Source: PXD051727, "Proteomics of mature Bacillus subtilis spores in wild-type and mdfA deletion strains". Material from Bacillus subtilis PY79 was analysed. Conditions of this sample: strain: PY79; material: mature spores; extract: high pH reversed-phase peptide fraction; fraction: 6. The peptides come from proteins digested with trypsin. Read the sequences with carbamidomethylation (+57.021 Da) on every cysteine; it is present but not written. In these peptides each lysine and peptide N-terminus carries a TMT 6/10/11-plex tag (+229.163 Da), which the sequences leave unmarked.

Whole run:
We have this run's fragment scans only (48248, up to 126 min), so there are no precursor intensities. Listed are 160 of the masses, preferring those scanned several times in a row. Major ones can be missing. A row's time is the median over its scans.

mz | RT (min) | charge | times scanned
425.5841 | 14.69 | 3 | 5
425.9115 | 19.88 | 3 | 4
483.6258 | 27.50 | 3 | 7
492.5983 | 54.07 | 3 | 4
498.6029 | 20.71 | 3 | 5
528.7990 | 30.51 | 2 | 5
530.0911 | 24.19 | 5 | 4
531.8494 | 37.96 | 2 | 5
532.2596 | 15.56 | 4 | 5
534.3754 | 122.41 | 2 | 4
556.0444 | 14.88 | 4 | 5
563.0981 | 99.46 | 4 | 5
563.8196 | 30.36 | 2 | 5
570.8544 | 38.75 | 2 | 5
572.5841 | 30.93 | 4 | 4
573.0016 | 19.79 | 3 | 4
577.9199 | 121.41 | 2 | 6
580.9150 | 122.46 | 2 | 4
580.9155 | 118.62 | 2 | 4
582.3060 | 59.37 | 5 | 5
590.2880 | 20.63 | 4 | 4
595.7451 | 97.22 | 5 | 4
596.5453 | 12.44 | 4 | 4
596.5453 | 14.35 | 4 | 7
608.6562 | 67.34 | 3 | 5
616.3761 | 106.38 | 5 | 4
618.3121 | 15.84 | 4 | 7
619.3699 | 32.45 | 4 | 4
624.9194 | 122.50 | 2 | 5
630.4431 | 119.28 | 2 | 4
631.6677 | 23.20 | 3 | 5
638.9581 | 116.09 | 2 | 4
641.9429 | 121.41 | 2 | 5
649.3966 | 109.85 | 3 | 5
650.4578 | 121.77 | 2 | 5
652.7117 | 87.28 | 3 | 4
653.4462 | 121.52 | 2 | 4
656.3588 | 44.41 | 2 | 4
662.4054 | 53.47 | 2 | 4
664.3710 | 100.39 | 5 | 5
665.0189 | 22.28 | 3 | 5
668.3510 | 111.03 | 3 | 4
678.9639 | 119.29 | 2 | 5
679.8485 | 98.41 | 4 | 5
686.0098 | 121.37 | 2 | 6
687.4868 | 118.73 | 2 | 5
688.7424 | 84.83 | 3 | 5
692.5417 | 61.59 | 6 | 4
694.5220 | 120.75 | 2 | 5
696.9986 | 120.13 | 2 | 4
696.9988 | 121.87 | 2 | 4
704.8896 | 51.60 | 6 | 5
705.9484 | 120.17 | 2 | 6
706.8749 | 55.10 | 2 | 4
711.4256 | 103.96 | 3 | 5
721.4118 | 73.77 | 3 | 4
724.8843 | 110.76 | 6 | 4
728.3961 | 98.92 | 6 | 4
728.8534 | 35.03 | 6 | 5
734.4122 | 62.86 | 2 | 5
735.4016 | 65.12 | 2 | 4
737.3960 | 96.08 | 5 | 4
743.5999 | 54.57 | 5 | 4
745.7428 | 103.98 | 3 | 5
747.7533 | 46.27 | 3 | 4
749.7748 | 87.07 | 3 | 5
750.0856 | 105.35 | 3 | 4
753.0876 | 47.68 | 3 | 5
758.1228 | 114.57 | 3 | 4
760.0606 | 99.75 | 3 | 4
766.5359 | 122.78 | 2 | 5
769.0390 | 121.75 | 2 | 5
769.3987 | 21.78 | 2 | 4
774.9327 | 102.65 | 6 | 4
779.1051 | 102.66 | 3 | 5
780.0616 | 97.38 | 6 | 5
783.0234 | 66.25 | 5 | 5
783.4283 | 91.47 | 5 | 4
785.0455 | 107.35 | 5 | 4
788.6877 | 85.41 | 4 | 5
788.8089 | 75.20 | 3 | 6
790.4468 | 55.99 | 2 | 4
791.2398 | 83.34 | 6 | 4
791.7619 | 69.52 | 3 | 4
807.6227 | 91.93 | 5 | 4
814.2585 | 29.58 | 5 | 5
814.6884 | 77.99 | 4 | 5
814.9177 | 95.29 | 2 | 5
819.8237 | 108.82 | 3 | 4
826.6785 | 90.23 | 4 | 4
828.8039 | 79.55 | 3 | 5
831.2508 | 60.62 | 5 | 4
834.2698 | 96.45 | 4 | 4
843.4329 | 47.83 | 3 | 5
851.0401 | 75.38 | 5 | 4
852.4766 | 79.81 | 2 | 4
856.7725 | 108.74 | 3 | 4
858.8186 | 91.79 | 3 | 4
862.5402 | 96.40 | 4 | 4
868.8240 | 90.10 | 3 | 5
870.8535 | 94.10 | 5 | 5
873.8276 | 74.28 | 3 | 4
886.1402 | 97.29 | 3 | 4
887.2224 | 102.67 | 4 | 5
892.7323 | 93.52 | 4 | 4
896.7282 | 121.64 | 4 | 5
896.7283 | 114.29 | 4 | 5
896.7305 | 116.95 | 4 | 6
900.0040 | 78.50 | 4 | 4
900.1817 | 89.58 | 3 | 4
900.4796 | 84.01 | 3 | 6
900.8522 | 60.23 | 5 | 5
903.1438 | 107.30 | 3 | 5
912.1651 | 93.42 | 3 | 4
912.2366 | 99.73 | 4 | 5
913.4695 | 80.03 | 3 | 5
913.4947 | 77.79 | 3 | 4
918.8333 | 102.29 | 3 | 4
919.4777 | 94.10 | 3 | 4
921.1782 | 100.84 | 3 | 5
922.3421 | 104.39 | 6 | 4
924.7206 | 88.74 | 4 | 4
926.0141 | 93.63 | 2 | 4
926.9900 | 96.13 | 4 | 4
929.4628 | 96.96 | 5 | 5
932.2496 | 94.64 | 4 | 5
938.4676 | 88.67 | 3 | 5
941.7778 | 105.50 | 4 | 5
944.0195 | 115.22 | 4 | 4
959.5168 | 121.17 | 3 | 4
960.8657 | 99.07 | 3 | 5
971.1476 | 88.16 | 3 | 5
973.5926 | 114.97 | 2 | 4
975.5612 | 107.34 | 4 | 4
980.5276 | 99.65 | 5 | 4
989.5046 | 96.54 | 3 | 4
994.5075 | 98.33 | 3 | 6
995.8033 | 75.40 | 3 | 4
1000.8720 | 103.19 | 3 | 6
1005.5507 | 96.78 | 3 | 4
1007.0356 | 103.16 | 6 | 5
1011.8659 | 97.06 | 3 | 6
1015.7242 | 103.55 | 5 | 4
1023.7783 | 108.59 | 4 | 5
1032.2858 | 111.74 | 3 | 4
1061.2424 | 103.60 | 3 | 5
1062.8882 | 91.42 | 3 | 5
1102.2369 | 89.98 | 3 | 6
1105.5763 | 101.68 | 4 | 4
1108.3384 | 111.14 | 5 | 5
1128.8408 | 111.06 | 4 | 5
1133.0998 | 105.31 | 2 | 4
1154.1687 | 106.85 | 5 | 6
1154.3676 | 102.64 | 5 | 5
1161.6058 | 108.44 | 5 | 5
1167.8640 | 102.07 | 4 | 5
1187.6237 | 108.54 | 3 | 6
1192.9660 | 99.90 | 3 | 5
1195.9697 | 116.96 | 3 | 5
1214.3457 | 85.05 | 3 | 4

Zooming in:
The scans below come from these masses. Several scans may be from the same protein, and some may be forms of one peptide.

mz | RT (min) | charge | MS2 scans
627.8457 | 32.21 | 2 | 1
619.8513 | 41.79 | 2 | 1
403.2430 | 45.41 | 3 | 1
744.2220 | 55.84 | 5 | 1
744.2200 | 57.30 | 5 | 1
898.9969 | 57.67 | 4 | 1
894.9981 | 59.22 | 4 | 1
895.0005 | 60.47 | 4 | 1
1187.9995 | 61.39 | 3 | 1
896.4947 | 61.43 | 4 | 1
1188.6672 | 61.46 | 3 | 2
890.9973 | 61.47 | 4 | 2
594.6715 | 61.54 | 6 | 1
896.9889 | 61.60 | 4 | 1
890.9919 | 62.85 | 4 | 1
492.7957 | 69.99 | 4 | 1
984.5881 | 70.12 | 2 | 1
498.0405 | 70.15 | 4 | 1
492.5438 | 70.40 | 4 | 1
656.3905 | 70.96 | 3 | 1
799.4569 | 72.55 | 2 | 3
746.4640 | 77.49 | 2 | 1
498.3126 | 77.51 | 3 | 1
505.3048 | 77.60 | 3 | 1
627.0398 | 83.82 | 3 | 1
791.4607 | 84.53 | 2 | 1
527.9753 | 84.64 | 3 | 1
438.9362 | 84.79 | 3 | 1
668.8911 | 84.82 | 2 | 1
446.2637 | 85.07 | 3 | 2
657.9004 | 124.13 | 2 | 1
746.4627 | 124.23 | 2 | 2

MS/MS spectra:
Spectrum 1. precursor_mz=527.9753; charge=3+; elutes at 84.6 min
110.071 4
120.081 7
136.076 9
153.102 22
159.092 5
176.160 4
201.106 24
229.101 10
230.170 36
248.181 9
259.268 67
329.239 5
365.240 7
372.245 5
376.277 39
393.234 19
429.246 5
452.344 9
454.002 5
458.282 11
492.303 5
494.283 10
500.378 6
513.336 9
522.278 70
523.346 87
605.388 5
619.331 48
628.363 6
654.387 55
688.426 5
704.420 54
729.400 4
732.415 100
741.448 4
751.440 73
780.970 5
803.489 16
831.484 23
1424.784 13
Ion assignments: F immonium at 120.081, Y immonium at 136.076, int(PM-CO) at 201.106, int(PM) at 229.101, intact tag at 230.170, a1 at 365.240, y1 at 376.277, b1 at 393.234, a2 at 494.283, b2 at 522.278, y2 at 523.346, b3 at 619.331, y3 at 654.387, a4 at 704.420, b4 at 732.415, y4 at 751.440, a5 at 803.489, b5 at 831.484
Candidate sequences:
1. YEPLVPMFK	0.99

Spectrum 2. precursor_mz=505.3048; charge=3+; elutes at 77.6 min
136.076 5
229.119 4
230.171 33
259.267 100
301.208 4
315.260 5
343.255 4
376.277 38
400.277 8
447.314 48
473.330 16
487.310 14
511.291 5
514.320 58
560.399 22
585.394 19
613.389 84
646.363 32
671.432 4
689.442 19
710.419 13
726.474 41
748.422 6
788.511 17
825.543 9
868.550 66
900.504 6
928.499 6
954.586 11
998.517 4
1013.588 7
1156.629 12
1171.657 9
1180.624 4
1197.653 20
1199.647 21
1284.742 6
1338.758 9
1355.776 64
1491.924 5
Ion assignments: no ion series assigned
Candidate sequences: no peptide assigned

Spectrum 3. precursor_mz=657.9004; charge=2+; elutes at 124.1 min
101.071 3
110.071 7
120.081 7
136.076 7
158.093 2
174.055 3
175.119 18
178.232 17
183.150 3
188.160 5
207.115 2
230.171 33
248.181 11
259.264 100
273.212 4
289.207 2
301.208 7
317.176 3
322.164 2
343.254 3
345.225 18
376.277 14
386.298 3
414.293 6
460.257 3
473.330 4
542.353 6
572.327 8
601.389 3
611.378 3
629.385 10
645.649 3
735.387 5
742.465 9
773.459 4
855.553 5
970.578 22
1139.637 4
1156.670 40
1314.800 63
Ion assignments: Q immonium at 101.071, y1-NH3 at 158.093, y1 at 175.119, intact tag at 230.171, a1 at 273.212, b1 at 301.208, y3 at 345.225, a2 at 386.298, b2 at 414.293, y4 at 460.257, b3 at 542.353, a4 at 601.389, b4-H2O at 611.378, b4 at 629.385, b5 at 742.465, y7 at 773.459, b6 at 855.553, b7 at 970.578, precursor at 1314.800
Candidate sequences:
1. ALQSILDAVR	0.99

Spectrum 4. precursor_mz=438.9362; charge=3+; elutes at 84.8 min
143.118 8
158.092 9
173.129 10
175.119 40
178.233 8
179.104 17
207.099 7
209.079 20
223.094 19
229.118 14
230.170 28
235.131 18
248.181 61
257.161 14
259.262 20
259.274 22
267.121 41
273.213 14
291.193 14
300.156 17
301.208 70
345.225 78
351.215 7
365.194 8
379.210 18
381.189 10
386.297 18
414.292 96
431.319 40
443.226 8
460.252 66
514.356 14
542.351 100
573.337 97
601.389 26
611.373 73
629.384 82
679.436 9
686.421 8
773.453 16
Same neutral mass as scan 3, at another charge, but 39 min earlier. Recurring here: scan 3's b1, b2, b3, b4, y1, y3, y4 and y7.
Ion assignments: y1-NH3 at 158.092, y1 at 175.119, int(LD) at 229.118, intact tag at 230.170, y2-NH3 at 257.161, a1 at 273.213, int(LDA) at 300.156, b1 at 301.208, y3 at 345.225, a2 at 386.297, b2 at 414.292, y4-NH3 at 443.226, y4 at 460.252, a3 at 514.356, b3 at 542.351, y5 at 573.337, a4 at 601.389, b4-H2O at 611.373, b4 at 629.384, y6 at 686.421, y7 at 773.453
Candidate sequences:
1. ALQSILDAVR	0.99

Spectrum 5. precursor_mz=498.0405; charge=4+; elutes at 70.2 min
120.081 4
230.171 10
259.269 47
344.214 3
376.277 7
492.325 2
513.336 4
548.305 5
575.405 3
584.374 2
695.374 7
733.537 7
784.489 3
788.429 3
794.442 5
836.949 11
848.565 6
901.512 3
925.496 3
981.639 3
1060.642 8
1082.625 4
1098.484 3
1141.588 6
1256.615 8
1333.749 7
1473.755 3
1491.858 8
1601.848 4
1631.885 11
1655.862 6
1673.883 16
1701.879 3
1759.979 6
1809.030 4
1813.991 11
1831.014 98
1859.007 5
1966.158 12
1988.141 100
Ion assignments: F immonium at 120.081, intact tag at 230.171, b1 at 344.214, y1 at 376.277, b3 at 548.305, b4 at 695.374, y2 at 733.537, b5 at 794.442, y3 at 848.565, y5 at 1082.625, b8 at 1141.588, b9 at 1256.615
Candidate sequences:
1. NFGFVIPDDKK and a sodium ion in place of a proton (+21.982 Da), position not fixed by the fragments	0.40
2. anything else	0.60

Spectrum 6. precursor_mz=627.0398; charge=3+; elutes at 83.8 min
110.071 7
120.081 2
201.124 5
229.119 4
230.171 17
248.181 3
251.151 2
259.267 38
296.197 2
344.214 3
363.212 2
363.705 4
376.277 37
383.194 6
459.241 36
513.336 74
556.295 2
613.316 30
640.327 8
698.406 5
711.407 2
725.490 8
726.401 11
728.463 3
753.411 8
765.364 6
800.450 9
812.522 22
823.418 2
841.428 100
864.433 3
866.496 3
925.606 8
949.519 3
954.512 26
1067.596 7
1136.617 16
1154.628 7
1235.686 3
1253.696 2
Ion assignments: H immonium at 110.071, int(LS) at 201.124, int(ID) at 229.119, intact tag at 230.171, int(IH) at 251.151, b1 at 344.214, y1 at 376.277, int(DPGI) at 383.194, b2 at 459.241, y2 at 513.336, b3 at 556.295, b4 at 613.316, a5 at 698.406, y4 at 725.490, b5 at 726.401, y5 at 812.522, b6-H2O at 823.418, b6 at 841.428, y6 at 925.606, b7 at 954.512, b8 at 1067.596, b9-H2O at 1136.617, b9 at 1154.628, b10-H2O at 1235.686, b10 at 1253.696
Candidate sequences:
1. NDPGIDILSVIHK	0.99

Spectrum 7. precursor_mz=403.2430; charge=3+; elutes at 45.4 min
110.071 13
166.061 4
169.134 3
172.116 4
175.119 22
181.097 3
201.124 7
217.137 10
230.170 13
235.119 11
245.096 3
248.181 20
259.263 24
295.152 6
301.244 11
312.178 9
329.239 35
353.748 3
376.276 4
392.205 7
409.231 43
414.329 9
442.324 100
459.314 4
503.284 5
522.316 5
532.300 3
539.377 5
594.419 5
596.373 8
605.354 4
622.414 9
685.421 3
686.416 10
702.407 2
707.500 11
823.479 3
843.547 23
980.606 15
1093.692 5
Ion assignments: H immonium at 110.071, y1 at 175.119, intact tag at 230.170, int(PH) at 235.119, int(PM(ox)) at 245.096, y2-NH3 at 295.152, a1 at 301.244, y2 at 312.178, b1 at 329.239, y3-NH3 at 392.205, y3 at 409.231, a2 at 414.329, b2 at 442.324, y4 at 522.316, b3 at 539.377, y5-CH4SO at 605.354, b4-CH4SO at 622.414, b4 at 686.416, y6-CH4SO at 702.407
Candidate sequences:
1. VIPM(ox)IPHR	0.99

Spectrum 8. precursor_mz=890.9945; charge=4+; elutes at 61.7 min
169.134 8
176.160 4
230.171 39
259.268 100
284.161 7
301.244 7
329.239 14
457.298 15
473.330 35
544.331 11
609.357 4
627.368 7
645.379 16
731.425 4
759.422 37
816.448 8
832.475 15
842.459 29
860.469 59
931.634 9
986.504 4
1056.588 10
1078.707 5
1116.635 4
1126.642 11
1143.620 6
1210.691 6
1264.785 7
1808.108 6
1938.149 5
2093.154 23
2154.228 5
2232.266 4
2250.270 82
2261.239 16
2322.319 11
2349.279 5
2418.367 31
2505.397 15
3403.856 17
Ion assignments: intact tag at 230.171, int(PVS) at 284.161, a1 at 301.244, b1 at 329.239, b2 at 457.298, y2 at 473.330, b3 at 544.331, b4-H2O at 627.368, b4 at 645.379, a5 at 731.425, b5 at 759.422, a6 at 832.475, b6-H2O at 842.459, b6 at 860.469, y4 at 931.634, b8 at 1056.588, y5 at 1078.707, y13-H2O++ at 1116.635, b9 at 1143.620, y6 at 1264.785, y9 at 1808.108, y13-H2O at 2232.266, y13 at 2250.270, y15 at 2418.367, y16 at 2505.397
Candidate sequences:
1. VQSTNTPVSPAPSEEKGEWFTKPK	0.90

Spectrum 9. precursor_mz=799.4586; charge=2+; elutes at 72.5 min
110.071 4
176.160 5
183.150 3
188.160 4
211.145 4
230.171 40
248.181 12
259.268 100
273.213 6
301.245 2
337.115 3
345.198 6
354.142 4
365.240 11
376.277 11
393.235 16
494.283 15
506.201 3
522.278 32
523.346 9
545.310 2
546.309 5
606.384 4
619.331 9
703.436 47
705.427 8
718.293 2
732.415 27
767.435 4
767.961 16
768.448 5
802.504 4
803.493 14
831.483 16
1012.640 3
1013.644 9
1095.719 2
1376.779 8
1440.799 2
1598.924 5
Compared with scan 1, the neutral mass is about 16.00 Da heavier. Recurring here: that scan's b1, b2, b3, b4, b5, y1 and y2. Moved by the same mass: scan 1's y4 to 767.435.
Ion assignments: intact tag at 230.171, a1 at 365.240, y1 at 376.277, b1 at 393.235, a2 at 494.283, b2 at 522.278, y2 at 523.346, y3-CH4SO at 606.384, b3 at 619.331, y4-CH4SO at 703.436, b4 at 732.415, y4 at 767.435, y5-CH4SO at 802.504, a5 at 803.493, b5 at 831.483, y7-CH4SO at 1012.640
Candidate sequences:
1. YEPLVPM(ox)FK	0.99

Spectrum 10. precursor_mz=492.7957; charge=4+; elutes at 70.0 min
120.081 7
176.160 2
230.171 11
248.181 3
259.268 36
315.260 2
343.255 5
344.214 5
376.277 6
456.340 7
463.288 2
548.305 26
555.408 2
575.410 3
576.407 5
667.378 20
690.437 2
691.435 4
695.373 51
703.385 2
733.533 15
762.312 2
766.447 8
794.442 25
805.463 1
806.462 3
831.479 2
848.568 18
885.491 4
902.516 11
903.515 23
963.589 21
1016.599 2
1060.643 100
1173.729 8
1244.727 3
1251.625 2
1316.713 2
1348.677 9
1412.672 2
Ion assignments: F immonium at 120.081, intact tag at 230.171, b1 at 344.214, y1 at 376.277, a2 at 463.288, b3 at 548.305, a4 at 667.378, b4 at 695.373, y2 at 733.533, a5 at 766.447, b5 at 794.442, y3 at 848.568, y4 at 963.589, y5 at 1060.643, y6 at 1173.729
Candidate sequences:
1. NFGFVIPDDKK via the M+1 peak	0.99

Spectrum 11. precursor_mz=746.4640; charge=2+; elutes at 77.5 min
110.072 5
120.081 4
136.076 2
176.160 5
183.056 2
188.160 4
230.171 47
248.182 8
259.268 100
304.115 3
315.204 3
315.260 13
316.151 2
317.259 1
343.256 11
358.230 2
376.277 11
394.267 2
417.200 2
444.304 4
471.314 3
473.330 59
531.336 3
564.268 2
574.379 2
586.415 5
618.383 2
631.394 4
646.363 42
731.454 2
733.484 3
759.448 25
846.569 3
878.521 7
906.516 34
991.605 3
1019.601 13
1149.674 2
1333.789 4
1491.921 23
Ion assignments: F immonium at 120.081, intact tag at 230.171, int(TSD) at 304.115, a1 at 315.260, int(SDI) at 316.151, b1 at 343.256, y1 at 376.277, int(TSDI) at 417.200, b2 at 444.304, y2 at 473.330, b3 at 531.336, y3 at 586.415, b4 at 646.363, a5 at 731.454, y4 at 733.484, b5 at 759.448, y5 at 846.569, a6 at 878.521, b6 at 906.516, a7 at 991.605, b7 at 1019.601, y8 at 1149.674, precursor at 1491.921
Candidate sequences:
1. ITSDIFIPK	0.99

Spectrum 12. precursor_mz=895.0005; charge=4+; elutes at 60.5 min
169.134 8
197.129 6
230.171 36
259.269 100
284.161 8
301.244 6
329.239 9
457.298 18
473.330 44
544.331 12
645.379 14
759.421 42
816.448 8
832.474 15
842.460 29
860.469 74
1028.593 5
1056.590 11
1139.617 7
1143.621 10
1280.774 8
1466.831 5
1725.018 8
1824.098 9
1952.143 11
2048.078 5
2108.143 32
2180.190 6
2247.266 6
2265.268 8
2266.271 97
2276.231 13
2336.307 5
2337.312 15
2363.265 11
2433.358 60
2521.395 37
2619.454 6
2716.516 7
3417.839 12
Relative to scan 8, the neutral mass is about 16.02 Da heavier. Recurring here: scan 8's b2, b3, b4, b5, b6, b8, b9 and y2. Moved by the same mass: that scan's y9 to 1824.098, y13 to 2266.271, y16 to 2521.395.
Ion assignments: int(PV-CO) at 169.134, int(PV) at 197.129, intact tag at 230.171, int(PVS) at 284.161, a1 at 301.244, b1 at 329.239, b2 at 457.298, y2 at 473.330, b3 at 544.331, b4 at 645.379, b5 at 759.421, a6 at 832.474, b6-H2O at 842.460, b6 at 860.469, a8 at 1028.593, b8 at 1056.590, b9 at 1143.621, y6 at 1280.774, y8 at 1466.831, y9 at 1824.098, y13 at 2266.271, y14 at 2337.312, y16 at 2521.395
Candidate sequences:
1. VQSTNTPVSPAPSEEKGEW(ox)FTKPK	0.70
2. anything else	0.30

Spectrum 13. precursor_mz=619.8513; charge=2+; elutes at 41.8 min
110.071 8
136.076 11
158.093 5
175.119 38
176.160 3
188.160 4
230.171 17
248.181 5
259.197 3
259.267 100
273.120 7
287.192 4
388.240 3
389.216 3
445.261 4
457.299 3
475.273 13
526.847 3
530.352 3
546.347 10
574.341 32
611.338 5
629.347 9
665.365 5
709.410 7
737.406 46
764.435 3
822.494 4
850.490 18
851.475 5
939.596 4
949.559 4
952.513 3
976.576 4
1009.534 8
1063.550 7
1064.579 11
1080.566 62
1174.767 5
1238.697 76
Ion assignments: Y immonium at 136.076, y1-NH3 at 158.093, y1 at 175.119, intact tag at 230.171, a1 at 259.197, y2-NH3 at 273.120, b1 at 287.192, b2 at 388.240, y3 at 389.216, b3 at 475.273, a4 at 546.347, b4 at 574.341, precursor-NH3++ at 611.338, y5 at 665.365, a5 at 709.410, b5 at 737.406, y6 at 764.435, a6 at 822.494, b6 at 850.490, b7 at 949.559, y8 at 952.513, b8 at 1064.579, precursor at 1238.697
Candidate sequences:
1. GTSVYLVDR	0.99

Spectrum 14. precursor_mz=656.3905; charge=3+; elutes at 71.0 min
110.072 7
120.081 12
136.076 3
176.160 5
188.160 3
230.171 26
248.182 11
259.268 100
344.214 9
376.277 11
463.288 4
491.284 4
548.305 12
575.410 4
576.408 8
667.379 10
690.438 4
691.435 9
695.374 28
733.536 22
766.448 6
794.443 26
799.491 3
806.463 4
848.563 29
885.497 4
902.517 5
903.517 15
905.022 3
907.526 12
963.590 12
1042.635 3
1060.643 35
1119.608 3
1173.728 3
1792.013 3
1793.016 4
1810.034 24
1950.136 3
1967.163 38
Ion assignments: F immonium at 120.081, intact tag at 230.171, b1 at 344.214, y1 at 376.277, a2 at 463.288, b2 at 491.284, b3 at 548.305, a4 at 667.379, b4 at 695.374, y2 at 733.536, a5 at 766.448, b5 at 794.443, y3 at 848.563, b6 at 907.526, y4 at 963.590, y5-H2O at 1042.635, y5 at 1060.643, b8 at 1119.608, y6 at 1173.728, precursor at 1967.163
Candidate sequences:
1. NFGFVIPDDKK	0.99

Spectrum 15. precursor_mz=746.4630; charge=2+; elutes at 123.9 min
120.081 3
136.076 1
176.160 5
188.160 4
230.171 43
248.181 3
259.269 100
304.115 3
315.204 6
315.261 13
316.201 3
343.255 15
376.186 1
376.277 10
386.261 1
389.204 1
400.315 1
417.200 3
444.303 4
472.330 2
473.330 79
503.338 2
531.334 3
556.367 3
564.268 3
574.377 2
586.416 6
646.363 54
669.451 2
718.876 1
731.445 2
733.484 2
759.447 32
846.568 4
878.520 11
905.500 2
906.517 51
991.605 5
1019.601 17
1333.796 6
The same precursor as scan 11, but 46 min later. Recurring here: scan 11's b5, b6, b7, y1, y2, y3, y4 and y5.
Ion assignments: F immonium at 120.081, intact tag at 230.171, int(TSD) at 304.115, a1 at 315.261, b1 at 343.255, int(DIF) at 376.186, y1 at 376.277, int(TSDI) at 417.200, b2 at 444.303, y2 at 473.330, a3 at 503.338, b3 at 531.334, y3 at 586.416, b4 at 646.363, y4 at 733.484, b5 at 759.447, y5 at 846.568, a6 at 878.520, b6 at 906.517, a7 at 991.605, b7 at 1019.601
Candidate sequences:
1. ITSDIFIPK	0.99

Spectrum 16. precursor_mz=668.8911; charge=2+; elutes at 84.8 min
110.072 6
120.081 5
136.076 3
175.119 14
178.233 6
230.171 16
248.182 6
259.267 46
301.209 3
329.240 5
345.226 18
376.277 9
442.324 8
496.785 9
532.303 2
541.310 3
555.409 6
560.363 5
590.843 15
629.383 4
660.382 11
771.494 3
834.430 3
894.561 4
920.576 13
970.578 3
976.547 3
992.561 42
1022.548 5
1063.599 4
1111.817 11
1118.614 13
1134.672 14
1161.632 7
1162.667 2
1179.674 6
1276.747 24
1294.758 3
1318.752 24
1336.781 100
Against scan 4, this peptide measures about 21.98 Da heavier. Shared peaks include scan 4's b1, b4, y1 and y3.
Ion assignments: y1 at 175.119, intact tag at 230.171, b1 at 301.209, y3 at 345.226, b4 at 629.383, precursor-NH3++ at 660.382, b7 at 992.561, b8 at 1063.599, a9 at 1134.672, b9 at 1162.667, precursor at 1336.781
Candidate sequences:
1. ALQSILDAVR, carrying a sodium ion in place of a proton (+21.982 Da) at an undetermined site	0.90

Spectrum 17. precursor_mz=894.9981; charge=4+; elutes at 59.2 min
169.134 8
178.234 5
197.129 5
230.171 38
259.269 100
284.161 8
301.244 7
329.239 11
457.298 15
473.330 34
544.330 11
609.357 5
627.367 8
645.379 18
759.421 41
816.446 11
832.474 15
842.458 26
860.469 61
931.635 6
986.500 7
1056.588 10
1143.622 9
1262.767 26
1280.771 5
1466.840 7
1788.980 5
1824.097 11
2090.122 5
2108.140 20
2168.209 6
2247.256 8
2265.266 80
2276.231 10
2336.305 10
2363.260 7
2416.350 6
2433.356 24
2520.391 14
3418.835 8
Against scan 8, this peptide measures about 16.01 Da heavier. Recurring here: that scan's b3, b4, b5, b6, b8, b9, y2 and y4. Shifted by that mass: scan 8's y6 to 1280.771, y9 to 1824.097.
Ion assignments: int(PV-CO) at 169.134, int(PV) at 197.129, intact tag at 230.171, int(PVS) at 284.161, a1 at 301.244, b1 at 329.239, b2 at 457.298, y2 at 473.330, b3 at 544.330, b4-H2O at 627.367, b4 at 645.379, b5 at 759.421, a6 at 832.474, b6-H2O at 842.458, b6 at 860.469, y4 at 931.635, b8 at 1056.588, b9 at 1143.622, y6-H2O at 1262.767, y6 at 1280.771, y8 at 1466.840, y9 at 1824.097, y15-H2O at 2416.350
Candidate sequences:
1. VQSTNTPVSPAPSEEKGEW(ox)FTKPK	0.75
2. anything else	0.25

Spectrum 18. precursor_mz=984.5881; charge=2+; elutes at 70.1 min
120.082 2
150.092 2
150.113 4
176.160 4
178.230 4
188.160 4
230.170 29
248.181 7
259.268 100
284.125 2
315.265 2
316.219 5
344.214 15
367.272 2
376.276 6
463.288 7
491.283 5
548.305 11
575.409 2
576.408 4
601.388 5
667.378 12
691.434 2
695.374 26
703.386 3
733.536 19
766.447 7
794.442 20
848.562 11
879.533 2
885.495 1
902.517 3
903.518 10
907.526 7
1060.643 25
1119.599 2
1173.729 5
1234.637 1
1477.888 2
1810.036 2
Ion assignments: F immonium at 120.082, intact tag at 230.170, a1 at 316.219, b1 at 344.214, y1 at 376.276, a2 at 463.288, b2 at 491.283, b3 at 548.305, a4 at 667.378, b4 at 695.374, y2 at 733.536, a5 at 766.447, b5 at 794.442, y3 at 848.562, a6 at 879.533, b6 at 907.526, y5 at 1060.643, b8 at 1119.599, y6 at 1173.729, b9 at 1234.637
Candidate sequences:
1. NFGFVIPDDKK via the M+1 peak	0.99

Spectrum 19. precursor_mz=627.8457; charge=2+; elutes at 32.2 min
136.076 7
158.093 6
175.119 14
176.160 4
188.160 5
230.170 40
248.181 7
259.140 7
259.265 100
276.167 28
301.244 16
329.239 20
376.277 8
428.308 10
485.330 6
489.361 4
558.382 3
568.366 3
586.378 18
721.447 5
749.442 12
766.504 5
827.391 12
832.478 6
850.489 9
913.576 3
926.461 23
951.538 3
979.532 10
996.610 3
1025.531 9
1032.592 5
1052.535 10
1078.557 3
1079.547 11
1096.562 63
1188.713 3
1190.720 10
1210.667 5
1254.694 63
Ion assignments: Y immonium at 136.076, y1-NH3 at 158.093, y1 at 175.119, intact tag at 230.170, y2-NH3 at 259.140, y2 at 276.167, a1 at 301.244, b1 at 329.239, b2 at 428.308, b3 at 485.330, a4 at 558.382, b4-H2O at 568.366, b4 at 586.378, a5 at 721.447, b5 at 749.442, y7 at 827.391, b6-H2O at 832.478, b6 at 850.489, y8 at 926.461, a7 at 951.538, b7 at 979.532, precursor at 1254.694
Candidate sequences:
1. VVGTYTETR	0.99

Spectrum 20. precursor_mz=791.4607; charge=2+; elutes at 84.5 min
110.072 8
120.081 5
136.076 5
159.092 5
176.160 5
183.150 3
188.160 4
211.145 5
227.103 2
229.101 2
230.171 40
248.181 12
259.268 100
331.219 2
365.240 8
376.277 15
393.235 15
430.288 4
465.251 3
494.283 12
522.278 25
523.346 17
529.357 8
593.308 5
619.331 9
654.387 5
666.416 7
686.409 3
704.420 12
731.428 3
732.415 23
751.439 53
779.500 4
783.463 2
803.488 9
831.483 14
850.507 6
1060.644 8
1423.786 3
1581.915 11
Same neutral mass as scan 1, at another charge and at about the same time. Recurring here: scan 1's b2, b3, b4, b5, y1, y2, y3 and y4.
Ion assignments: F immonium at 120.081, Y immonium at 136.076, int(PL-CO) at 183.150, int(PL) at 211.145, int(EP) at 227.103, int(PM) at 229.101, intact tag at 230.171, a1 at 365.240, y1 at 376.277, b1 at 393.235, a2 at 494.283, b2 at 522.278, y2 at 523.346, b3 at 619.331, y3 at 654.387, a4 at 704.420, b4 at 732.415, y4 at 751.439, a5 at 803.488, b5 at 831.483, y5 at 850.507, y7 at 1060.644, precursor at 1581.915
Candidate sequences:
1. YEPLVPMFK	0.99

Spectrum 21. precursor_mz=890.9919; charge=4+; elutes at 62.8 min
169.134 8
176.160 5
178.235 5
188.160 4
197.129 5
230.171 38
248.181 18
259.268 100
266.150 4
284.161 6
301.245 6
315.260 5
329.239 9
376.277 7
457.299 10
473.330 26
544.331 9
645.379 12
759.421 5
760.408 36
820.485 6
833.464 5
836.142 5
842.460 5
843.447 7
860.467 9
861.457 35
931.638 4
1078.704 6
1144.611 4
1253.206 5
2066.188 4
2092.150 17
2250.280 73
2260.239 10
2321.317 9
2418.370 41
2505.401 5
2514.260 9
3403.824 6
Same precursor as scan 8. The peaks in common include scan 8's b5, b6, y2, y4, y5, y13, y15 and y16.
Ion assignments: int(PV-CO) at 169.134, int(PV) at 197.129, intact tag at 230.171, int(PAP) at 266.150, int(PVS) at 284.161, a1 at 301.245, b1 at 329.239, y1 at 376.277, b2 at 457.299, y2 at 473.330, b3 at 544.331, b4 at 645.379, b5 at 759.421, b6-H2O at 842.460, b6-NH3 at 843.447, b6 at 860.467, y4 at 931.638, y5 at 1078.704, y16++ at 1253.206, y11 at 2066.188, y13 at 2250.280, y14 at 2321.317, y15 at 2418.370, y16 at 2505.401
Candidate sequences:
1. VQSTNTPVSPAPSEEKGEWFTKPK	0.90

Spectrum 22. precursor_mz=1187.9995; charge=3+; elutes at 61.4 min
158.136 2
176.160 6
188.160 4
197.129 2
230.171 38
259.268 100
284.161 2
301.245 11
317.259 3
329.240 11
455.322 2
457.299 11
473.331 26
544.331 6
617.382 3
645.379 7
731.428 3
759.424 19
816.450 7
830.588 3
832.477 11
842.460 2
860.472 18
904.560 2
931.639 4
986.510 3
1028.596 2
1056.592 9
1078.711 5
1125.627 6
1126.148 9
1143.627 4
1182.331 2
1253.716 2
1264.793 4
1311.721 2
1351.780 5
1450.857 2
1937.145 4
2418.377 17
Ion assignments: int(PV) at 197.129, intact tag at 230.171, int(PVS) at 284.161, a1 at 301.245, b1 at 329.240, y2-H2O at 455.322, b2 at 457.299, y2 at 473.331, b3 at 544.331, a4 at 617.382, b4 at 645.379, a5 at 731.428, b5 at 759.424, y3 at 830.588, a6 at 832.477, b6-H2O at 842.460, b6 at 860.472, y9++ at 904.560, y4 at 931.639, a8 at 1028.596, b8 at 1056.592, y5 at 1078.711, b9 at 1143.627, y6 at 1264.793, b11 at 1311.721, y8 at 1450.857, y10 at 1937.145, y15 at 2418.377
Candidate sequences:
1. VQSTNTPVSPAPSEEKGEWFTKPK via the M+1 peak	0.99

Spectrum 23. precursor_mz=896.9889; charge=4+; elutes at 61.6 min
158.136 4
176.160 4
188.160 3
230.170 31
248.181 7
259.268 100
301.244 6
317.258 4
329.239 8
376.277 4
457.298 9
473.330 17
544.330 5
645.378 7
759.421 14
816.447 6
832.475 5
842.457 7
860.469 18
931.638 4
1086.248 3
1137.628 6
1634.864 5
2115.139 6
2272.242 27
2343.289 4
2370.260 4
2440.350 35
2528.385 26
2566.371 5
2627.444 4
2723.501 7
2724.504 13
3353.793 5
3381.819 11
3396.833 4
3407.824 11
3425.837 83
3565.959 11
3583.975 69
Ion assignments: intact tag at 230.170, a1 at 301.244, b1 at 329.239, y1 at 376.277, b2 at 457.298, y2 at 473.330, b3 at 544.330, b4 at 645.378, b5 at 759.421, a6 at 832.475, b6-H2O at 842.457, b6 at 860.469, y4 at 931.638, y23+++ at 1086.248, y13++ at 1137.628
Candidate sequences:
1. VQSTNTPVSPAPSEEKGEWFTKPK + an aluminium ion in place of three protons (+23.958 Da) (site open)	0.40
2. anything else	0.60

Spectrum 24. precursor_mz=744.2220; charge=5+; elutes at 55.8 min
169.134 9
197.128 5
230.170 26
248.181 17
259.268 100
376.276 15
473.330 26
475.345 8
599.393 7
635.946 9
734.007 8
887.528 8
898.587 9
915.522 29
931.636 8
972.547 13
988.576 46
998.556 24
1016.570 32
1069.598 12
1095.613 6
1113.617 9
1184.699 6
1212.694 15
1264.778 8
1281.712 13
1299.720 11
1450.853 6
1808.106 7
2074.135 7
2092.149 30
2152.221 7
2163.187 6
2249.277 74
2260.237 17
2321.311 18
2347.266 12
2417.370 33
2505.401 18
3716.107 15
Compared with scan 8, this peptide measures about 156.12 Da heavier. Recurring here: that scan's y2, y4, y6, y9 and y16. Moved by the same mass: scan 8's b8 to 1212.694 (b9 here), b9 to 1299.720 (b10 here).
Ion assignments: intact tag at 230.170, y1 at 376.276, y2 at 473.330, a6 at 887.528, b6 at 915.522, y4 at 931.636, a7 at 988.576, b7-H2O at 998.556, b7 at 1016.570, b8-H2O at 1095.613, b8 at 1113.617, a9 at 1184.699, b9 at 1212.694, y6 at 1264.778, b10-H2O at 1281.712, b10 at 1299.720, y8 at 1450.853, y9 at 1808.106, y14 at 2321.311, y16 at 2505.401
Candidate sequences:
1. RVQSTNTPVSPAPSEEKGEWFTKPK	0.99

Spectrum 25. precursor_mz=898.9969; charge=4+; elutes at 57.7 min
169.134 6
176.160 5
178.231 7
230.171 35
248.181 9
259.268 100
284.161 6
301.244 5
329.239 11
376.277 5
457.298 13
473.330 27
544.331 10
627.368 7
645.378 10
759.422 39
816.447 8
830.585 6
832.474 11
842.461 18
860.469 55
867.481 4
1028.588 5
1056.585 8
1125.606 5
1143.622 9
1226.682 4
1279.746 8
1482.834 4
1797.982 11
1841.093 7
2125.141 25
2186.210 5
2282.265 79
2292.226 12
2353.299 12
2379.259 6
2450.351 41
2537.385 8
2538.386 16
Compared with scan 8, the neutral mass is about 32.01 Da heavier. Recurring here: scan 8's b2, b3, b4, b5, b6, b8, b9 and y2. Shifted by that mass: scan 8's y13 to 2282.265, y15 to 2450.351, y16 to 2537.385.
Ion assignments: intact tag at 230.171, int(PVS) at 284.161, a1 at 301.244, b1 at 329.239, y1 at 376.277, b2 at 457.298, y2 at 473.330, b3 at 544.331, b4-H2O at 627.368, b4 at 645.378, b5 at 759.422, y3 at 830.585, a6 at 832.474, b6-H2O at 842.461, b6 at 860.469, a8 at 1028.588, b8 at 1056.585, b9-H2O at 1125.606, b9 at 1143.622, y6-NH3 at 1279.746, y8 at 1482.834, y13 at 2282.265, y14 at 2353.299, y15 at 2450.351, y16 at 2537.385, y16 13C at 2538.386
Candidate sequences:
1. VQSTNTPVSPAPSEEKGEW(diox)FTKPK	0.85
2. anything else	0.15

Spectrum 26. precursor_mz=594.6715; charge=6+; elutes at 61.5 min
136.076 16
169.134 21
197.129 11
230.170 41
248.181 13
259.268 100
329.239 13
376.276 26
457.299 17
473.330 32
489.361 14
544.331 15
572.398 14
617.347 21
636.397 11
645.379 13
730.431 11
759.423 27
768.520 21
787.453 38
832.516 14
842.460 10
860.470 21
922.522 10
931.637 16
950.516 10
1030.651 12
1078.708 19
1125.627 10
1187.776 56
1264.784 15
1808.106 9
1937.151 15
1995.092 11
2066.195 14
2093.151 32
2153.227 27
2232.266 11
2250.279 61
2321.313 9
Ion assignments: int(PV-CO) at 169.134, int(PV) at 197.129, intact tag at 230.170, b1 at 329.239, y1 at 376.276, b2 at 457.299, y2 at 473.330, b3 at 544.331, b4 at 645.379, b5 at 759.423, b6-H2O at 842.460, b6 at 860.470, y4 at 931.637, y5 at 1078.708, y6 at 1264.784, y9 at 1808.106, y10 at 1937.151, y11 at 2066.195, b16-H2O at 2093.151, y12 at 2153.227, y13-H2O at 2232.266, y13 at 2250.279, y14 at 2321.313
Candidate sequences:
1. VQSTNTPVSPAPSEEKGEWFTKPK via the M+2 peak	0.99

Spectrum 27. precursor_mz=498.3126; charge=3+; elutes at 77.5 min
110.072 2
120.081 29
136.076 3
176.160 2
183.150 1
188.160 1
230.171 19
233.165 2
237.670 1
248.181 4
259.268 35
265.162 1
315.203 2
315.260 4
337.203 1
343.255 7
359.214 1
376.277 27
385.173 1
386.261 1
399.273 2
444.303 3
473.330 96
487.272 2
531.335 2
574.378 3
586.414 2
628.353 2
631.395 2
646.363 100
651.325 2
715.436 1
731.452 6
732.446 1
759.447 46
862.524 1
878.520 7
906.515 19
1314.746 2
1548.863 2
Ion assignments: F immonium at 120.081, intact tag at 230.171, a1 at 315.260, b1 at 343.255, y1 at 376.277, b2 at 444.303, y2 at 473.330, b3 at 531.335, y3 at 586.414, b4-H2O at 628.353, b4 at 646.363, a5 at 731.452, b5 at 759.447, a6 at 878.520, b6 at 906.515
Candidate sequences:
1. ITSDIFIPK via the M+1 peak	0.99

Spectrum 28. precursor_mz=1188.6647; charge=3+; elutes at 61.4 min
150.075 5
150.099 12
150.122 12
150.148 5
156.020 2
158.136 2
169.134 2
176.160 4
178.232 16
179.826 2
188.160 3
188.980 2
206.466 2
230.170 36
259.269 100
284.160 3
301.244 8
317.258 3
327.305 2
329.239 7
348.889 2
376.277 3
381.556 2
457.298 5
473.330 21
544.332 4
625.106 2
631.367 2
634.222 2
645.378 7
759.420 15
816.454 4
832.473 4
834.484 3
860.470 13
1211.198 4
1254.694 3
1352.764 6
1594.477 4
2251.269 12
Ion assignments: intact tag at 230.170, int(PVS) at 284.160, a1 at 301.244, b1 at 329.239, y1 at 376.277, b2 at 457.298, y2 at 473.330, b3 at 544.332, b4 at 645.378, b5 at 759.420, a6 at 832.473, b6 at 860.470
Candidate sequences:
1. VQSTNTPVSPAPSEEKGEWFTKPK via the M+3 peak	0.90

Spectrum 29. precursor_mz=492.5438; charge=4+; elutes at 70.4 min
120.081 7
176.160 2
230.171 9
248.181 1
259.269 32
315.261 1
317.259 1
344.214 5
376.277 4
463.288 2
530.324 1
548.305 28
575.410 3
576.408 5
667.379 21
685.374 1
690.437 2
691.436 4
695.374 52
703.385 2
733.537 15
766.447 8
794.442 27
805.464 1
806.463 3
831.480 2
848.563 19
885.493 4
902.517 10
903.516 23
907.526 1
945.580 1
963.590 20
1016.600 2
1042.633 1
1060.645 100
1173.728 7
The same neutral mass as scan 14, in a different charge state. Recurring here: scan 14's b5, b6, y1, y2, y3, y4, y5 and y6.
Ion assignments: F immonium at 120.081, intact tag at 230.171, b1 at 344.214, y1 at 376.277, a2 at 463.288, b3 at 548.305, a4 at 667.379, int(PDDK) at 685.374, b4 at 695.374, y2 at 733.537, a5 at 766.447, b5 at 794.442, y3 at 848.563, b6 at 907.526, y4-H2O at 945.580, y4 at 963.590, y5-H2O at 1042.633, y5 at 1060.645, y6 at 1173.728
Candidate sequences:
1. NFGFVIPDDKK	0.99

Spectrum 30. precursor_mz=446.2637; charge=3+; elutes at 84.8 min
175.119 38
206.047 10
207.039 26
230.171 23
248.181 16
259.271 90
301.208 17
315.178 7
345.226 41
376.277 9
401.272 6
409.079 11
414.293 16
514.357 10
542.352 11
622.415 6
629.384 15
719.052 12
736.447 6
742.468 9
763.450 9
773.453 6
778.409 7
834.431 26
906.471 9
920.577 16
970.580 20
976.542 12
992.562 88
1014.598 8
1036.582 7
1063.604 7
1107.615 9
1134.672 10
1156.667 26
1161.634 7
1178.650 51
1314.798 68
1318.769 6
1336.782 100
Same neutral mass as scan 16, at another charge and at about the same time. Recurring here: that scan's b1, b4, b7, b8, y1 and y3.
Ion assignments: y1 at 175.119, intact tag at 230.171, b1 at 301.208, y3 at 345.226, b2 at 414.293, a3 at 514.357, b3 at 542.352, b4 at 629.384, b5 at 742.468, y7-NH3 at 778.409, y8-NH3 at 906.471, b7 at 992.562, y9 at 1036.582, b8 at 1063.604, precursor at 1336.782
Candidate sequences:
1. ALQSILDAVR with a sodium ion in place of a proton (+21.982 Da); the site is not settled	0.90

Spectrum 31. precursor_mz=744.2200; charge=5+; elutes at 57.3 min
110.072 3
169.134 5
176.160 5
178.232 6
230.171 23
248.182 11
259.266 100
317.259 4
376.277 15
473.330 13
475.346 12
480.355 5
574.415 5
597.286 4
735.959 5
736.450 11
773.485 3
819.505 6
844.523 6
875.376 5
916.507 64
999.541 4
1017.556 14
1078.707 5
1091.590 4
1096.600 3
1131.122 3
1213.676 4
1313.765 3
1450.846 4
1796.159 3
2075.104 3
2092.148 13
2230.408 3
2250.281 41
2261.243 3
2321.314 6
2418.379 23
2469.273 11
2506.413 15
Same precursor as scan 24. Recurring here: scan 24's y1, y2, y8 and y14.
Ion assignments: intact tag at 230.171, y1 at 376.277, y2 at 473.330, b7-NH3 at 999.541, y5 at 1078.707, b8-NH3 at 1096.600, y8 at 1450.846, y13 at 2250.281, y14 at 2321.314, y15 at 2418.379
Candidate sequences:
1. RVQSTNTPVSPAPSEEKGEWFTKPK	0.90

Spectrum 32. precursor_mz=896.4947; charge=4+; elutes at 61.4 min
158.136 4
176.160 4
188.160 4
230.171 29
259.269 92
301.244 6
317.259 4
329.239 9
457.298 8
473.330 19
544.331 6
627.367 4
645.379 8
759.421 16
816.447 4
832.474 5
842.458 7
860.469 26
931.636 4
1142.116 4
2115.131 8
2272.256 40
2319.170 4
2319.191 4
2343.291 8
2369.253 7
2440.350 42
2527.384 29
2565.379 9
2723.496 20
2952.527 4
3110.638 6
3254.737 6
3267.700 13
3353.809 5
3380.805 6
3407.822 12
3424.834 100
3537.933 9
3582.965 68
Compared with scan 8, this peptide measures about 22.00 Da heavier. Shared peaks include scan 8's b1, b2, b3, b4, b5, b6, y2 and y4. Moved by the same mass: scan 8's y13 to 2272.256, y15 to 2440.350, y16 to 2527.384.
Ion assignments: intact tag at 230.171, a1 at 301.244, b1 at 329.239, b2 at 457.298, y2 at 473.330, b3 at 544.331, b4-H2O at 627.367, b4 at 645.379, b5 at 759.421, a6 at 832.474, b6-H2O at 842.458, b6 at 860.469, y4 at 931.636, b16-H2O at 2115.131, y13 at 2272.256, b18 at 2319.191, y14 at 2343.291, y15 at 2440.350, y16 at 2527.384, y18 at 2723.496, b22 at 3110.638, y23 at 3254.737, precursor at 3582.965
Candidate sequences:
1. VQSTNTPVSPAPSEEKGEWFTKPK, carrying a sodium ion in place of a proton (+21.982 Da) at an undetermined site	0.90

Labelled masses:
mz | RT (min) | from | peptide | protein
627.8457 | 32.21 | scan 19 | VVGTYTETR | rnr
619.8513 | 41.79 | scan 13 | GTSVYLVDR | rnr
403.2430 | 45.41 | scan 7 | VIPM(ox)IPHR | rnr
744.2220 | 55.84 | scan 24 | RVQSTNTPVSPAPSEEKGEWFTKPK | rnr
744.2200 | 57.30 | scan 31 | RVQSTNTPVSPAPSEEKGEWFTKPK | rnr
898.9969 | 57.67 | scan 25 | VQSTNTPVSPAPSEEKGEW(diox)FTKPK | rnr
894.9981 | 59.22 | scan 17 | VQSTNTPVSPAPSEEKGEW(ox)FTKPK (uncertain) | rnr, if the peptide is right
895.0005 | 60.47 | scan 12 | VQSTNTPVSPAPSEEKGEW(ox)FTKPK (uncertain) | rnr, if the peptide is right
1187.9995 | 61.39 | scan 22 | VQSTNTPVSPAPSEEKGEWFTKPK via the M+1 peak | rnr
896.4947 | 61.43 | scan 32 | VQSTNTPVSPAPSEEKGEWFTKPK and a sodium ion in place of a proton (+21.982 Da), position not fixed by the fragments | rnr
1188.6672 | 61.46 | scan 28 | VQSTNTPVSPAPSEEKGEWFTKPK via the M+3 peak | rnr
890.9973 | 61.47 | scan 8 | VQSTNTPVSPAPSEEKGEWFTKPK | rnr
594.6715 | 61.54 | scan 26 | VQSTNTPVSPAPSEEKGEWFTKPK via the M+2 peak | rnr
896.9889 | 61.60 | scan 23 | VQSTNTPVSPAPSEEKGEWFTKPK, carrying an aluminium ion in place of three protons (+23.958 Da) at an undetermined site (only a guess) | rnr, if the peptide is right
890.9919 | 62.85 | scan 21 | VQSTNTPVSPAPSEEKGEWFTKPK | rnr
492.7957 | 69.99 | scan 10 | NFGFVIPDDKK via the M+1 peak | rnr
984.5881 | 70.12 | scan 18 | NFGFVIPDDKK via the M+1 peak | rnr
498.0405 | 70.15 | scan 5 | NFGFVIPDDKK, carrying a sodium ion in place of a proton (+21.982 Da) at an undetermined site (only a guess) | rnr, if the peptide is right
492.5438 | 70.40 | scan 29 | NFGFVIPDDKK | rnr
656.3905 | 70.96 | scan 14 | NFGFVIPDDKK | rnr
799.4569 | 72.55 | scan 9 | YEPLVPM(ox)FK | rnr
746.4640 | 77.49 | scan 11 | ITSDIFIPK | rnr
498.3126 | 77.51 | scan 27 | ITSDIFIPK via the M+1 peak | rnr
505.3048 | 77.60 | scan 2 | unlabelled | -
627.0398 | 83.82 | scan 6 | NDPGIDILSVIHK | rnr
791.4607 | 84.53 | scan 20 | YEPLVPMFK | rnr
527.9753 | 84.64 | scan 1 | YEPLVPMFK | rnr
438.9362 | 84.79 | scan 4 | ALQSILDAVR | rnr
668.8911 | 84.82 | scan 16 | ALQSILDAVR + a sodium ion in place of a proton (+21.982 Da) (site open) | rnr
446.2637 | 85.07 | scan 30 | ALQSILDAVR plus a sodium ion in place of a proton (+21.982 Da), site not determined | rnr
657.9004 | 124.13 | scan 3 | ALQSILDAVR | rnr
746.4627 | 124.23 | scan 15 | ITSDIFIPK | rnr

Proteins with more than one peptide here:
- Scans 1, 3, 4, 6, 7, 8, 9, 10, 11, 13, 14, 15, 16, 18, 19, 20, 21, 22, 24, 25, 26, 27, 28, 29, 30, 31 and 32: 10 peptides of Ribonuclease R (rnr, O32231). These scans cover residues 140-168, 206-218, 308-324, 389-397, 508-517 and 735-759 of its 779 residues. Scans 5, 12, 17 and 23 may belong here too.